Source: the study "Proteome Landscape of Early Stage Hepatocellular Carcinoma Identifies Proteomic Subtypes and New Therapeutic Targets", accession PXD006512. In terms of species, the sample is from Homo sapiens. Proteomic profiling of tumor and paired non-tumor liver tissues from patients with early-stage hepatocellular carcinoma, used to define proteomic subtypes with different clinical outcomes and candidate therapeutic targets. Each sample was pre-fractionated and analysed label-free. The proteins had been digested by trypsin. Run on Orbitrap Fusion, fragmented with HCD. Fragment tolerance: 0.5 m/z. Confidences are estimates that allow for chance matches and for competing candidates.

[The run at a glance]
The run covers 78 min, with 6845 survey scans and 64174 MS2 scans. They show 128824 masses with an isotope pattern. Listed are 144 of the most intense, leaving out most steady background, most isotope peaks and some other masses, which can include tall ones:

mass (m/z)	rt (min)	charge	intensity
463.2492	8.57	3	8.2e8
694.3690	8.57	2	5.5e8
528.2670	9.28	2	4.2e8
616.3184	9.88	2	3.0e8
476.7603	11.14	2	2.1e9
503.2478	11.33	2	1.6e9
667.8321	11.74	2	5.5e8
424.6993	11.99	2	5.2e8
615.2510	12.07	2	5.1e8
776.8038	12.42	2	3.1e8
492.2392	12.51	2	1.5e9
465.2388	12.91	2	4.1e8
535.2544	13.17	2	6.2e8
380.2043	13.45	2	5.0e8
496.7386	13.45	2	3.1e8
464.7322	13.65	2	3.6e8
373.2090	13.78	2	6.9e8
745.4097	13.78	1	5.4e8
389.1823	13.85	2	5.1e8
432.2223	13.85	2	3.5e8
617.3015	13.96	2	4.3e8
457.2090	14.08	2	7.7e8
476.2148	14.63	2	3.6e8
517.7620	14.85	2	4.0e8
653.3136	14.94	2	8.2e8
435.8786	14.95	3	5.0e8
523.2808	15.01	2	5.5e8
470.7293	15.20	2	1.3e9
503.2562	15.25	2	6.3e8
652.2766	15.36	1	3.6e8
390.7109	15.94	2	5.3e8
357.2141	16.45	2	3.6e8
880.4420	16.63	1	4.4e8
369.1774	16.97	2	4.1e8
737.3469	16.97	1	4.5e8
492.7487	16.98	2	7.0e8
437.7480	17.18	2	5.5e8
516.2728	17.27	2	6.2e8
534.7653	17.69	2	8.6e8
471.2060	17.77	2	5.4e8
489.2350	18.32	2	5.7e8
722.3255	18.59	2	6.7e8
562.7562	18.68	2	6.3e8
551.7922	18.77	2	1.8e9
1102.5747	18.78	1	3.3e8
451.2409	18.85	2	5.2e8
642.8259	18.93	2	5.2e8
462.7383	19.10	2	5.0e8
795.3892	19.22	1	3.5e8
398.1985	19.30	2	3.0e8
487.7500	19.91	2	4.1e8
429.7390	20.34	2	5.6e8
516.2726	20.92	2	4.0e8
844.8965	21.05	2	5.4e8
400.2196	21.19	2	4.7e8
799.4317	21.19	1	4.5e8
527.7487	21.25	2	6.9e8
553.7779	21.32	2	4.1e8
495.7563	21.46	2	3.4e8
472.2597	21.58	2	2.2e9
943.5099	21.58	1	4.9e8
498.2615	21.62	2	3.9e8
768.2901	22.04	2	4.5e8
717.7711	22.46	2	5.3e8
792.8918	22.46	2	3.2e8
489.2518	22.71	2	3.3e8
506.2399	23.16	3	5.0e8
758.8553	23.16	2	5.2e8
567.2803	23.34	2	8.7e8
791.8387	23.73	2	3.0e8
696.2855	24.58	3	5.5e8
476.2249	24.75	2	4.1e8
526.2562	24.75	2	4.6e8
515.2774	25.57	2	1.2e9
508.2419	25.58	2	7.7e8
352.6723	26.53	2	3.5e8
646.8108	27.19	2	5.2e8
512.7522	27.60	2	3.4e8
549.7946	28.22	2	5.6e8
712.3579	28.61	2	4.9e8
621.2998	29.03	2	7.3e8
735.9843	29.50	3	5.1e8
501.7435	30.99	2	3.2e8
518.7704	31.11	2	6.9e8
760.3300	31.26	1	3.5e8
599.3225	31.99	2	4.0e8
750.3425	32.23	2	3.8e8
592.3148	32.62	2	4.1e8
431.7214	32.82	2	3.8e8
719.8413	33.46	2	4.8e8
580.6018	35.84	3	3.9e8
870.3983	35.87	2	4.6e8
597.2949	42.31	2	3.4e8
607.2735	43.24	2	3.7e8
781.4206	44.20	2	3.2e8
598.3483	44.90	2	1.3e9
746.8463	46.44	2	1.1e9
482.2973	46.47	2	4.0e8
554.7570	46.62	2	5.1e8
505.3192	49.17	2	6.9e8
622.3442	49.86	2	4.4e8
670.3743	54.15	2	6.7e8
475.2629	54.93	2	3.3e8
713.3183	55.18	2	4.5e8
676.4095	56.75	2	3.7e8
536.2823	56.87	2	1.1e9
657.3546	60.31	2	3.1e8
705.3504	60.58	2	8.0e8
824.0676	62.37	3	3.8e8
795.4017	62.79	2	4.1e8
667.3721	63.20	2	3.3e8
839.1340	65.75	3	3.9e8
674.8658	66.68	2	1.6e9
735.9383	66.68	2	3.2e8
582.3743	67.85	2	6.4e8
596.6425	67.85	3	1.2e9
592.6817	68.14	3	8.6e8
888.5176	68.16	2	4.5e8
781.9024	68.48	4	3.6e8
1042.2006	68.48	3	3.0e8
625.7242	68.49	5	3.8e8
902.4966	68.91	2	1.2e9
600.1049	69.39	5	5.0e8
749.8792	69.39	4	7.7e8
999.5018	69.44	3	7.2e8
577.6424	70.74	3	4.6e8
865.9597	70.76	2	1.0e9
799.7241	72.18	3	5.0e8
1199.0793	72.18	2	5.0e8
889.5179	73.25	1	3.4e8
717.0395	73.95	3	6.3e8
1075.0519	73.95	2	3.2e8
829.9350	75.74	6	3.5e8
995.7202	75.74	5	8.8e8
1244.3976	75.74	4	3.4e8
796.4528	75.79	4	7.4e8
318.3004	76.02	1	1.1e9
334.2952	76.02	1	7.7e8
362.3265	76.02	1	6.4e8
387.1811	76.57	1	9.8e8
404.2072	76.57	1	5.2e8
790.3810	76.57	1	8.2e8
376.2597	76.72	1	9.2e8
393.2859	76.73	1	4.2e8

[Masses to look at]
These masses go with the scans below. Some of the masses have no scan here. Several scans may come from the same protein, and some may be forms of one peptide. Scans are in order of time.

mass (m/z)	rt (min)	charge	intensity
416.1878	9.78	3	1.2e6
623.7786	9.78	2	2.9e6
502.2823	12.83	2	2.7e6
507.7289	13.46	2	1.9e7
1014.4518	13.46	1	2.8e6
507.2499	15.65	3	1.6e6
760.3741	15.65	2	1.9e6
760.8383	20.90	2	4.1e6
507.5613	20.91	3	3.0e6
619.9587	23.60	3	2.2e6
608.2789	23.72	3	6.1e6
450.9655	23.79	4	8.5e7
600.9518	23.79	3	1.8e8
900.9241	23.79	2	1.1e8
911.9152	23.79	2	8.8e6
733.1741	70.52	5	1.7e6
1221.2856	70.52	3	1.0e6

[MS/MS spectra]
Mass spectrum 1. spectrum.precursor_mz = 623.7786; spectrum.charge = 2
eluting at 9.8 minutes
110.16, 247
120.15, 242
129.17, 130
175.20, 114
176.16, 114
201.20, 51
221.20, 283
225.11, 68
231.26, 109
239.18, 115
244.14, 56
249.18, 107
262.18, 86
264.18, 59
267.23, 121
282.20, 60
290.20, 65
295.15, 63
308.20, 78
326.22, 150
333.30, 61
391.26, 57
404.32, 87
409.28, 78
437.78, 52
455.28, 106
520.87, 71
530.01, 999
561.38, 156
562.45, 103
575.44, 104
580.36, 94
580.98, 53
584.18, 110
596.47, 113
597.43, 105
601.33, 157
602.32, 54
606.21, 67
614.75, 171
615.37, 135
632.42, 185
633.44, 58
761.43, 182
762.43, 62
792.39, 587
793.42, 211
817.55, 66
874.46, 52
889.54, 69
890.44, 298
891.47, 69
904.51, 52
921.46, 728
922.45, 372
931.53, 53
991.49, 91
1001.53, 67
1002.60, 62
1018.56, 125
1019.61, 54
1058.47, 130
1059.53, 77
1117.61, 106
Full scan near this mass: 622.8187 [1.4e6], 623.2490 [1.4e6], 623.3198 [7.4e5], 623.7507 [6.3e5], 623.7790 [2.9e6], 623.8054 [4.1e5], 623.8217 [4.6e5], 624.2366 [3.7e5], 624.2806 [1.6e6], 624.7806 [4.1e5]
Candidate peptides:
1) STHEC(cam)AGLSER, 99%
Identified fragments: 110.16: imm. H | 175.20: y1 | 308.20: b3-H2O | 326.22: b3 | 391.26: y3 | 455.28: b4 | 520.87: y9-H2O^2 | 530.01: y9^2 | 561.38: y5 | 580.36: y10^2 | 614.75: parent-H2O^2 | 632.42: y6 | 633.44: y6 iso1 | 792.39: y7 | 793.42: y7 iso1 | 904.51: y8-NH3 | 921.46: y8 | 922.45: y8 iso1 | 1058.47: y9 | 1059.53: y9 iso1

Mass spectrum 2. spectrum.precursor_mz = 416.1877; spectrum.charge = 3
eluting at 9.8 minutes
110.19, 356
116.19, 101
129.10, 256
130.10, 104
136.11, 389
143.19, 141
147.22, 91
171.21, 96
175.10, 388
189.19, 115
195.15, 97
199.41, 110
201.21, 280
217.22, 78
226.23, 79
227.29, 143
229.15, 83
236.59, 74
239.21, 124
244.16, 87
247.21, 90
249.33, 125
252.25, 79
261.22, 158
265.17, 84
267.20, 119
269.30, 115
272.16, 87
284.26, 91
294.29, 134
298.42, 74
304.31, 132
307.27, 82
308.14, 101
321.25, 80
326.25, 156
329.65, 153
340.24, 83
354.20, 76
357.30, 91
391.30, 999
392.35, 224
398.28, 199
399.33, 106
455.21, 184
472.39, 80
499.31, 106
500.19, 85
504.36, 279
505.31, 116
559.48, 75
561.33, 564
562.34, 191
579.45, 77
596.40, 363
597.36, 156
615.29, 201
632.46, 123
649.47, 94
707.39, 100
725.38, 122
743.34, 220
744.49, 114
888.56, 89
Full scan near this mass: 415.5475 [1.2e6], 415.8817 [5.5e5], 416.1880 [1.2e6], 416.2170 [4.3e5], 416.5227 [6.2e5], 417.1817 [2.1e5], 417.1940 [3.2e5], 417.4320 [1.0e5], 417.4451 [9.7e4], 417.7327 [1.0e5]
Same neutral mass as scan 1, at another charge and at about the same time. Shared peaks include that scan's b3, b4, y1, y3, y5 and y6.
Candidate peptides:
1) STHEC(cam)AGLSER, 99%
Identified fragments: 110.19: imm. H | 175.10: y1 | 189.19: b2 | 304.31: y2 | 326.25: b3 | 391.30: y3 | 392.35: y3 iso1 | 455.21: b4 | 472.39: b9^2 | 504.36: y4 | 505.31: y4 iso1 | 561.33: y5 | 562.34: y5 iso1 | 615.29: b5 | 632.46: y6 | 743.34: b7 | 744.49: b7 iso1

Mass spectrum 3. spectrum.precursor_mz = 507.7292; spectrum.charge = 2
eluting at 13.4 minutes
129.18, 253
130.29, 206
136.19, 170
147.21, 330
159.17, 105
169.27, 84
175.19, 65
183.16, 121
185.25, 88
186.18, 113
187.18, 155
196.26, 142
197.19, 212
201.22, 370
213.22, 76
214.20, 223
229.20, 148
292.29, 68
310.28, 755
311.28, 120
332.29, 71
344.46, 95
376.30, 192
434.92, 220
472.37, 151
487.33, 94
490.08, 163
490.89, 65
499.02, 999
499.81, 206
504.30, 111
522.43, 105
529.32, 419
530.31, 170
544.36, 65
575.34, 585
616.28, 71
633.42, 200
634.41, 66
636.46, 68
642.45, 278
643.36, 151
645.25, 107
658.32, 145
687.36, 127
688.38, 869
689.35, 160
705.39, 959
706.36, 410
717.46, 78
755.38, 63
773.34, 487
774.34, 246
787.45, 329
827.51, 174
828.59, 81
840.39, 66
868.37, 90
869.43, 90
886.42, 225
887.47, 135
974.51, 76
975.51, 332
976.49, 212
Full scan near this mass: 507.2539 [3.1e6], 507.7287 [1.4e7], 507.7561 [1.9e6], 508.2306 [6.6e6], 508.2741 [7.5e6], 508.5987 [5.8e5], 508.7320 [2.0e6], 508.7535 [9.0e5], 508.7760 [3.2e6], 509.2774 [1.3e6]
Candidate peptides:
1) QIDNPDYK + a sodium ion in place of a proton (+21.982 Da) (site open), 90%
Identified fragments: 129.18: y1-H2O | 136.19: imm. Y | 147.21: y1 | 214.20: a2 | 292.29: y2-H2O | 310.28: y2 | 499.02: parent-H2O^2 | 544.36: y4 | 658.32: y5 | 687.36: b6-H2O | 688.38: b6-NH3 | 689.35: b6-NH3 iso1 | 705.39: b6 | 706.36: b6 iso1 | 755.38: y6-H2O | 773.34: y6 | 774.34: y6 iso1 | 840.39: a7 | 868.37: b7 | 886.42: y7 | 887.47: y7 iso1

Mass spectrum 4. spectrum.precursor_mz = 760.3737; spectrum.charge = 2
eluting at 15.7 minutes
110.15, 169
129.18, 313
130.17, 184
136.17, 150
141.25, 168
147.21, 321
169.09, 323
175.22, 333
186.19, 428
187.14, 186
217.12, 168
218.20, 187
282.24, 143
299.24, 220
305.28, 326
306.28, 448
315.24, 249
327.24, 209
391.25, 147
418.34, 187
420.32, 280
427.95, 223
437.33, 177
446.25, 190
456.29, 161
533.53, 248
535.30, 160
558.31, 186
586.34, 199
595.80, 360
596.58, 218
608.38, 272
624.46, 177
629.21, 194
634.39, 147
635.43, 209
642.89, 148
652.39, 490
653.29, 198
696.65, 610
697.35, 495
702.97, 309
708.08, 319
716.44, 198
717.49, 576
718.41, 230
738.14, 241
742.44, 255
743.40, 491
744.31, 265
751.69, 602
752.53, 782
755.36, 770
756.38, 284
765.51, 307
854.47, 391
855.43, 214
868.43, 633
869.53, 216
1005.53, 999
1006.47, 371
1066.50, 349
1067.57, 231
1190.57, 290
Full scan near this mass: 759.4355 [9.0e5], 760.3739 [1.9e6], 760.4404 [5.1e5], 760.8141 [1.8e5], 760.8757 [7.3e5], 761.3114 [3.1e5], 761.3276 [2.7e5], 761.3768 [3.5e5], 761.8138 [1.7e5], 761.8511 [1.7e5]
Candidate peptides:
1) DTIK(cam)HIGYDDSAK, 90%
Identified fragments: 110.15: imm. H | 129.18: y1-H2O | 136.17: imm. Y | 147.21: y1 | 217.12: b2 | 218.20: y2 | 305.28: y3 | 420.32: y4 | 535.30: y5 | 595.80: y10^2 | 608.38: b10^2 | 624.46: a5 | 634.39: b5-H2O | 635.43: b5-NH3 | 652.39: b5 | 653.29: b5 iso1 | 702.97: y12^2 | 751.69: parent-H2O^2 | 755.36: y7 | 756.38: y7 iso1 | 765.51: b6 | 868.43: y8 | 869.53: y8 iso1 | 1005.53: y9 | 1006.47: y9 iso1 | 1190.57: y10

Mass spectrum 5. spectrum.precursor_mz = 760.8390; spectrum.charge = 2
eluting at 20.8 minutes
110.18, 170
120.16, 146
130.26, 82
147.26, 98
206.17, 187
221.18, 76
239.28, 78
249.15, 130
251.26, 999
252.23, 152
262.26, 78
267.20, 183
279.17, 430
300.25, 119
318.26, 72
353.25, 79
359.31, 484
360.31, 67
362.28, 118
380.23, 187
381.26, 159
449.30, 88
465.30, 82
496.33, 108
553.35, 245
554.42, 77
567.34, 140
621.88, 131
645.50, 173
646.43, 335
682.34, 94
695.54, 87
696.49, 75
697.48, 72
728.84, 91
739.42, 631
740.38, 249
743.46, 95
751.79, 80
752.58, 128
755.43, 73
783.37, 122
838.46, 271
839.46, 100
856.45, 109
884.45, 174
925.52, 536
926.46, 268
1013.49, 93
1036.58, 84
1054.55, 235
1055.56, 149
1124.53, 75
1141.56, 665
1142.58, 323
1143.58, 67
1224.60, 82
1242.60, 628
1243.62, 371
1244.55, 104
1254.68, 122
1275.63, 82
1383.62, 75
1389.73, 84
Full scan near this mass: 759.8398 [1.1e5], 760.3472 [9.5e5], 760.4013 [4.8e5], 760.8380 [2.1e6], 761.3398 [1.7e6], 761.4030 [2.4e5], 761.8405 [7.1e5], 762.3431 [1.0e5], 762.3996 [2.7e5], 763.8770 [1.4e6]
Candidate peptides:
1) MFTSESVGEGHPDK, 99%
Identified fragments: 110.18: imm. H | 120.16: imm. F | 147.26: y1 | 251.26: a2 | 262.26: y2 | 279.17: b2 | 359.31: y3 | 360.31: y3 iso1 | 362.28: b3-H2O | 380.23: b3 | 449.30: b4-H2O | 496.33: y4 | 553.35: y5 | 554.42: y5 iso1 | 621.88: y12^2 | 682.34: y6 | 695.54: y13^2 | 739.42: y7 | 740.38: y7 iso1 | 751.79: parent-H2O^2 | 838.46: y8 | 839.46: b8 | 925.52: y9 | 926.46: y9 iso1 | 1036.58: y10-H2O | 1054.55: y10 | 1055.56: y10 iso1 | 1124.53: y11-NH3 | 1141.56: y11 | 1142.58: y11 iso1 | 1224.60: y12-H2O | 1242.60: y12 | 1243.62: y12 iso1 | 1389.73: y13

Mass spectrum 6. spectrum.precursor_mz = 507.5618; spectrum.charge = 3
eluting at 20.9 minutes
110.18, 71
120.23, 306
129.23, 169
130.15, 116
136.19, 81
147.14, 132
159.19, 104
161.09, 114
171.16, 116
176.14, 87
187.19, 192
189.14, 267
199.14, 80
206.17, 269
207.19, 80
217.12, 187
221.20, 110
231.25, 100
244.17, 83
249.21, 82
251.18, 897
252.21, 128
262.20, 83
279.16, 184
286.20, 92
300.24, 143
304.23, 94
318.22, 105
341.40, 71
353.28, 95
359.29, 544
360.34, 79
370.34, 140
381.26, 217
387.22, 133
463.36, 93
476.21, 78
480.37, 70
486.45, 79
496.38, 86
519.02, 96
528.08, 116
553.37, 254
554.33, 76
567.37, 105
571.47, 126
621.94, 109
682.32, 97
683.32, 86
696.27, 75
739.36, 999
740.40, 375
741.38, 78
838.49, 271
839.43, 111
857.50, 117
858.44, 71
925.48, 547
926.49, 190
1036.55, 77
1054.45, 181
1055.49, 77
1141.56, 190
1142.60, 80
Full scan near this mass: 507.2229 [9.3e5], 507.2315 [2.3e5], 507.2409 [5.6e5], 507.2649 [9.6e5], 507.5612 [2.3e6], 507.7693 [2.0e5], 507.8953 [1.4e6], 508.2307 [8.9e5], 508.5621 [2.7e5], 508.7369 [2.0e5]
Same neutral mass as scan 5, at another charge and at about the same time. Recurring here: scan 5's y5, y6, y7, y8, y9, y10, y11 and y12^2.
Candidate peptides:
1) MFTSESVGEGHPDK, 99%
Identified fragments: 110.18: imm. H | 120.23: imm. F | 129.23: y1-H2O | 147.14: y1 | 244.17: y2-H2O | 251.18: a2 | 262.20: y2 | 279.16: b2 | 359.29: y3 | 360.34: y3 iso1 | 370.34: y7^2 | 381.26: y11^3 | 463.36: y9^2 | 496.38: y4 | 528.08: y10^2 | 553.37: y5 | 554.33: y5 iso1 | 571.47: y11^2 | 621.94: y12^2 | 682.32: y6 | 739.36: y7 | 740.40: y7 iso1 | 838.49: y8 | 925.48: y9 | 926.49: y9 iso1 | 1036.55: y10-H2O | 1054.45: y10 | 1055.49: y10 iso1 | 1141.56: y11 | 1142.60: y11 iso1

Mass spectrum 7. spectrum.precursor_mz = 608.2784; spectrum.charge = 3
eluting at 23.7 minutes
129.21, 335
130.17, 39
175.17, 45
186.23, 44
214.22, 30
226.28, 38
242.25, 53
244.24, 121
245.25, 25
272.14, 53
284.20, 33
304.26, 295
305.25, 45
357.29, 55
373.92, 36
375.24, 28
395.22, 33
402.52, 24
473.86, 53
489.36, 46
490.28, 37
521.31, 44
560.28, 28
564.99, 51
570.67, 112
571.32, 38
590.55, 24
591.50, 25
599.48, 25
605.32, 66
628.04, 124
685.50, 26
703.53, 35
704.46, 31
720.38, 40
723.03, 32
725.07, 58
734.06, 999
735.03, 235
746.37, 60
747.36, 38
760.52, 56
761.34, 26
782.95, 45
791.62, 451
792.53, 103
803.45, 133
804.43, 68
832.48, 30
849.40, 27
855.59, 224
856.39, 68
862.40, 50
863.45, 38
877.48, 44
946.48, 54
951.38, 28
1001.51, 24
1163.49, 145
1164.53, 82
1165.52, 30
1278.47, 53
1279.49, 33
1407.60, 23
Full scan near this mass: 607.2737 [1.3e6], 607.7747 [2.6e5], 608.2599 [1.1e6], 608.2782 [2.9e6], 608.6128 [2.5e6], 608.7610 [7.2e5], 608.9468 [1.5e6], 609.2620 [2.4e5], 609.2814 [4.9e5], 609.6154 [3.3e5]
Candidate peptides:
1) IKDPDASKPEDWDER with a sodium ion in place of a proton (+21.982 Da); the site is not settled, 90%
Identified fragments: 175.17: y1 | 214.22: a2 | 242.25: b2 | 304.26: y2 | 357.29: b3 | 375.24: b7^2 | 473.86: y7^2 | 570.67: y14^3 | 605.32: y4 | 685.50: y11^2 | 720.38: y5 | 734.06: y12^2 | 760.52: b13^2 | 791.62: y13^2 | 849.40: y6 | 855.59: y14^2 | 877.48: b8 | 946.48: y7

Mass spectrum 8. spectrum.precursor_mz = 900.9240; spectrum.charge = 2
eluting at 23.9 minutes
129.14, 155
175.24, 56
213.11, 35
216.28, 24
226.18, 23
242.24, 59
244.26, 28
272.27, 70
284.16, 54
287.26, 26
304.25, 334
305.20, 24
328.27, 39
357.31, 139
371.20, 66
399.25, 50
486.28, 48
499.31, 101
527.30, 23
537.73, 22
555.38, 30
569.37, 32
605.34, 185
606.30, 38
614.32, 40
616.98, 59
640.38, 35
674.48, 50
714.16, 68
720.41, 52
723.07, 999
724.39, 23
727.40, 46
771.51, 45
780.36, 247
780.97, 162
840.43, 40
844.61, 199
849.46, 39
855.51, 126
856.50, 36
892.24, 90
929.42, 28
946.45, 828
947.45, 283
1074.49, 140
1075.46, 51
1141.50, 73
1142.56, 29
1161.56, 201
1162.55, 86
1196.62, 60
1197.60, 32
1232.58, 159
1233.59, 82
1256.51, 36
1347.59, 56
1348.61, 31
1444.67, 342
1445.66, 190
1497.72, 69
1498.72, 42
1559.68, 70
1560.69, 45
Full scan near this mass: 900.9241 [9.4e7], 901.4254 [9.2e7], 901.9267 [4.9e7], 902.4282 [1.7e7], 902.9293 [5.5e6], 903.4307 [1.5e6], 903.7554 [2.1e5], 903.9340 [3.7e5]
Relative to scan 7, this peptide measures about 21.98 Da lighter. Shared peaks include scan 7's b2, b3, y1, y2, y4, y5, y6 and y7. Shifted by that mass, divided by the ion's charge: scan 7's b8 to 855.51, y11^2 to 674.48, y12^2 to 723.07, y13^2 to 780.36, y14^2 to 844.61.
Candidate peptides:
1) IKDPDASKPEDWDER, 99%
Identified fragments: 175.24: y1 | 242.24: b2 | 287.26: y2-NH3 | 304.25: y2 | 357.31: b3 | 537.73: y8^2 | 569.37: b5 | 605.34: y4 | 606.30: y4 iso1 | 616.98: y10^2 | 640.38: b6 | 674.48: y11^2 | 720.41: y5 | 723.07: y12^2 | 727.40: b7 | 780.36: y13^2 | 844.61: y14^2 | 849.46: y6 | 855.51: b8 | 856.50: b8 iso1 | 892.24: parent-H2O^2 | 929.42: y7-NH3 | 946.45: y7 | 947.45: y7 iso1 | 1074.49: y8 | 1075.46: y8 iso1 | 1161.56: y9 | 1162.55: y9 iso1 | 1196.62: b11 | 1197.60: b11 iso1 | 1232.58: y10 | 1233.59: y10 iso1 | 1347.59: y11 | 1348.61: y11 iso1 | 1444.67: y12 | 1445.66: y12 iso1 | 1497.72: b13 | 1498.72: b13 iso1 | 1559.68: y13 | 1560.69: y13 iso1

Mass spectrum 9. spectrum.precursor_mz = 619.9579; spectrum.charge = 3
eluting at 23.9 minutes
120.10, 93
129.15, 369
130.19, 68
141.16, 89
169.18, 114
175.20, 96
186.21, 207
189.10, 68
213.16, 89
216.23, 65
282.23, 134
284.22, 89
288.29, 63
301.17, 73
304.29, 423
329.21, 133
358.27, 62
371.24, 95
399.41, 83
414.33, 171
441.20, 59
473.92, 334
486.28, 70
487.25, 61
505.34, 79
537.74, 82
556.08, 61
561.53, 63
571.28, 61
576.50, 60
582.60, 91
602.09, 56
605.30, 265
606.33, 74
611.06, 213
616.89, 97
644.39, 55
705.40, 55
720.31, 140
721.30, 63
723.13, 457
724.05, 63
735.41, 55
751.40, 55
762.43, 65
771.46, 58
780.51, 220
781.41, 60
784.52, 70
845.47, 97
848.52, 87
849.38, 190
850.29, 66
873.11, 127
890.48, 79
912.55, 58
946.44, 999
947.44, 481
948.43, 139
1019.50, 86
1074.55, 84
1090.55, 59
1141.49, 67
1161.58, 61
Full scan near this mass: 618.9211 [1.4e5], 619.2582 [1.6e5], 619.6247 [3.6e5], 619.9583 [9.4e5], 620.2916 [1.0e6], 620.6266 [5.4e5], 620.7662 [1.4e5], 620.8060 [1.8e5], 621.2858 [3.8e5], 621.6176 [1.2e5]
Compared with scan 8, the neutral mass is about 57.02 Da heavier. Shared peaks include that scan's y6, y7, y8, y8^2, y9, y10^2, y12^2 and y13^2. Shifted by that mass, divided by the ion's charge: scan 8's b3 to 414.33, b7 to 784.52, b8 to 912.55, y14^2 to 873.11.
Candidate peptides:
1) IK(cam)DPDASKPEDWDER, 75%
Identified fragments: 175.20: y1 | 282.23: b2-NH3 | 304.29: y2 | 414.33: b3 | 473.92: y7^2 | 505.34: b9^2 | 537.74: y8^2 | 582.60: y14^3 | 605.30: y4 | 606.33: y4 iso1 | 616.89: y10^2 | 720.31: y5 | 721.30: y5 iso1 | 723.13: y12^2 | 771.46: y13-H2O^2 | 780.51: y13^2 | 784.52: b7 | 849.38: y6 | 850.29: y6 iso1 | 873.11: y14^2 | 912.55: b8 | 946.44: y7 | 947.44: y7 iso1 | 1074.55: y8 | 1161.58: y9

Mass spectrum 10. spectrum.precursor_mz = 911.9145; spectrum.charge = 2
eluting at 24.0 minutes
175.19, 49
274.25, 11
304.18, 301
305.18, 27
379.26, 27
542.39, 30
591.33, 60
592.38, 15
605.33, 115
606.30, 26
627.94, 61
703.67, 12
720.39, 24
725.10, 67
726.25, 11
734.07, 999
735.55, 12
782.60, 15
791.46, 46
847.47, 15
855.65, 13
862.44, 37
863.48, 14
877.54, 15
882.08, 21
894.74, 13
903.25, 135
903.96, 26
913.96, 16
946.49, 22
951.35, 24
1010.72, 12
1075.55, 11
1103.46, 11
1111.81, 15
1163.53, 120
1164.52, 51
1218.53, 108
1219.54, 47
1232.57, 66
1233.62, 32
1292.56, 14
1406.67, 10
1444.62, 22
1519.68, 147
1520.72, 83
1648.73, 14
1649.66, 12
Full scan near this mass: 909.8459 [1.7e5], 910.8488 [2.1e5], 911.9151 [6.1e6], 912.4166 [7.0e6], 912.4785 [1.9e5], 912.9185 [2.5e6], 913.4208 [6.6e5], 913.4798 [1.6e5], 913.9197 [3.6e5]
The same neutral mass as scan 7, in a different charge state and at about the same time. A modification may sit on another residue here, which would move the fragments between the two sites. Recurring here: that scan's b8, y1, y2, y4, y5, y7 and y13^2.
Candidate peptides:
1) IKDPDASKPEDWDER with a sodium ion in place of a proton (+21.982 Da); the site is not settled, 90%
Identified fragments: 175.19: y1 | 304.18: y2 | 379.26: b3 | 591.33: b5 | 592.38: b5 iso1 | 605.33: y4 | 606.30: y4 iso1 | 720.39: y5 | 791.46: y13^2 | 877.54: b8 | 903.25: parent-H2O^2 | 946.49: y7 | 1218.53: b11 | 1219.54: b11 iso1 | 1232.57: y10 | 1233.62: y10 iso1 | 1444.62: y12 | 1519.68: b13 | 1520.72: b13 iso1 | 1648.73: b14 | 1649.66: b14 iso1

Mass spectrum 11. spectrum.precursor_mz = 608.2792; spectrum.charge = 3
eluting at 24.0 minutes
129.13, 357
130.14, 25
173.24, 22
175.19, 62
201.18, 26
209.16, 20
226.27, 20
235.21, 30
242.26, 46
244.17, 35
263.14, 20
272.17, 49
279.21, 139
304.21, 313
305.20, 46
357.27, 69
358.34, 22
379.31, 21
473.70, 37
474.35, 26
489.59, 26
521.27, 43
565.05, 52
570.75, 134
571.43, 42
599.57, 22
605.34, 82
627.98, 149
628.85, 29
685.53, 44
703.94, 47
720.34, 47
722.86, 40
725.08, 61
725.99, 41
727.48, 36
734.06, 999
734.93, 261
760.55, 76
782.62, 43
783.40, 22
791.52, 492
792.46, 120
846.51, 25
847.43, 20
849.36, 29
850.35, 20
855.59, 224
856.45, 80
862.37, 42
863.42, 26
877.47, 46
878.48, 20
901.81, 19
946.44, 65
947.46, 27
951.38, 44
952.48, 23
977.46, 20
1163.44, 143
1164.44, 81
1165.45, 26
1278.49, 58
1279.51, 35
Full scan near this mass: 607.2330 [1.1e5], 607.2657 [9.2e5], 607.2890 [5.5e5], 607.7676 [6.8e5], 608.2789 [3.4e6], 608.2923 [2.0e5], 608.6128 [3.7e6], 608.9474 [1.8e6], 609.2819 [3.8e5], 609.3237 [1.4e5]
Candidate peptides: unknown

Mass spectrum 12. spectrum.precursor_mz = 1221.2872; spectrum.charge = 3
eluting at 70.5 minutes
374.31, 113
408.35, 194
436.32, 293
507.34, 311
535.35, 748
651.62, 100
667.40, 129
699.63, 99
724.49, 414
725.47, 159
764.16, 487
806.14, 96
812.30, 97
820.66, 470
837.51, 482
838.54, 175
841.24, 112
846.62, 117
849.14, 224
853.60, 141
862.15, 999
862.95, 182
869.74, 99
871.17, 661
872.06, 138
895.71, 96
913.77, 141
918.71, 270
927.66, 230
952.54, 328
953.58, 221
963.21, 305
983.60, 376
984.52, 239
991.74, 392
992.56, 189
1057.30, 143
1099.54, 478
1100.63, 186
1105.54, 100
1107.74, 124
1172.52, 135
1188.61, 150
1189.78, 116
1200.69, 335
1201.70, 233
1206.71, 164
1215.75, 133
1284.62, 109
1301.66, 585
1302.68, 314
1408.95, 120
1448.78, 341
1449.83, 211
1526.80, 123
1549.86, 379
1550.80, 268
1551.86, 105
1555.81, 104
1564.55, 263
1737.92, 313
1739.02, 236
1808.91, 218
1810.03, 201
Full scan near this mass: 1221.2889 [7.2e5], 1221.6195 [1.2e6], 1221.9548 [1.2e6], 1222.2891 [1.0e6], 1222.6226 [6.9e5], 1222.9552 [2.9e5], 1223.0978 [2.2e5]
Candidate peptides:
1) LGQHVPTLHPTSEELTIAGMTFTTFDLGGHVQAR, 99%
Identified fragments: 374.31: y3 | 436.32: b4 | 507.34: a5 | 535.35: b5 | 651.62: y12^2 | 667.40: y6 | 699.63: b13^2 | 724.49: y7 | 725.47: y7 iso1 | 764.16: b14^2 | 820.66: b15^2 | 837.51: y8 | 838.54: y8 iso1 | 841.24: y15^2 | 846.62: b8 | 869.74: y16^2 | 871.17: b16^2 | 918.71: b17-H2O^2 | 927.66: b17^2 | 952.54: y9 | 953.58: y9 iso1 | 963.21: b18^2 | 983.60: b9 | 984.52: b9 iso1 | 991.74: b19^2 | 1057.30: b20^2 | 1099.54: y10 | 1100.63: y10 iso1 | 1107.74: b21^2 | 1188.61: y22-H2O^2 | 1200.69: y11 | 1201.70: y11 iso1 | 1284.62: y12-NH3 | 1301.66: y12 | 1302.68: y12 iso1 | 1408.95: y26^2 | 1448.78: y13 | 1449.83: y13 iso1 | 1526.80: b14 or b29^2 | 1549.86: y14 | 1550.80: y14 iso1 | 1564.55: y29^2 | 1737.92: y16 | 1739.02: y16 iso1 | 1808.91: y17 | 1810.03: y17 iso1

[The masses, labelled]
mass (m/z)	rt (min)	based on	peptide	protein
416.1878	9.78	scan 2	STHEC(cam)AGLSER	PCBD1
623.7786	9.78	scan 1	STHEC(cam)AGLSER	PCBD1
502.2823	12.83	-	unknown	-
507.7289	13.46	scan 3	QIDNPDYK, carrying a sodium ion in place of a proton (+21.982 Da) at an undetermined site	CALR
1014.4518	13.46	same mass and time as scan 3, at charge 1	QIDNPDYK, carrying a sodium ion in place of a proton (+21.982 Da) at an undetermined site	CALR
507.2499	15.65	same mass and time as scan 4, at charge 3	DTIK(cam)HIGYDDSAK	MAT1A
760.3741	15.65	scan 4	DTIK(cam)HIGYDDSAK	MAT1A
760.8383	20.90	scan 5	MFTSESVGEGHPDK	MAT1A
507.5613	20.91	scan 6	MFTSESVGEGHPDK	MAT1A
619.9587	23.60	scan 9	IK(cam)DPDASKPEDWDER (uncertain)	CALR, if the peptide is right
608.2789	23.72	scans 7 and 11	IKDPDASKPEDWDER plus a sodium ion in place of a proton (+21.982 Da), site not determined	CALR
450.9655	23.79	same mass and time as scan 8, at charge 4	IKDPDASKPEDWDER	CALR
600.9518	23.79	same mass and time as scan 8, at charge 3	IKDPDASKPEDWDER	CALR
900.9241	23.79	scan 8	IKDPDASKPEDWDER	CALR
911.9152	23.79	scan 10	IKDPDASKPEDWDER and a sodium ion in place of a proton (+21.982 Da), position not fixed by the fragments	CALR
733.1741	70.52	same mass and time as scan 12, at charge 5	LGQHVPTLHPTSEELTIAGMTFTTFDLGGHVQAR	SAR1B
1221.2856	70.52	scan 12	LGQHVPTLHPTSEELTIAGMTFTTFDLGGHVQAR	SAR1B

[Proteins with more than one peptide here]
- Scans 3, 7, 8 and 10: 2 peptides of Calreticulin (CALR, P27797). These scans cover residues 208-222 and 279-286 of its 417 residues. Scan 9 may belong here too.
- Scans 4, 5 and 6: 2 peptides of S-adenosylmethionine synthase isoform type-1 (MAT1A, Q00266). These scans cover residues 19-32 and 85-97 of its 395 residues.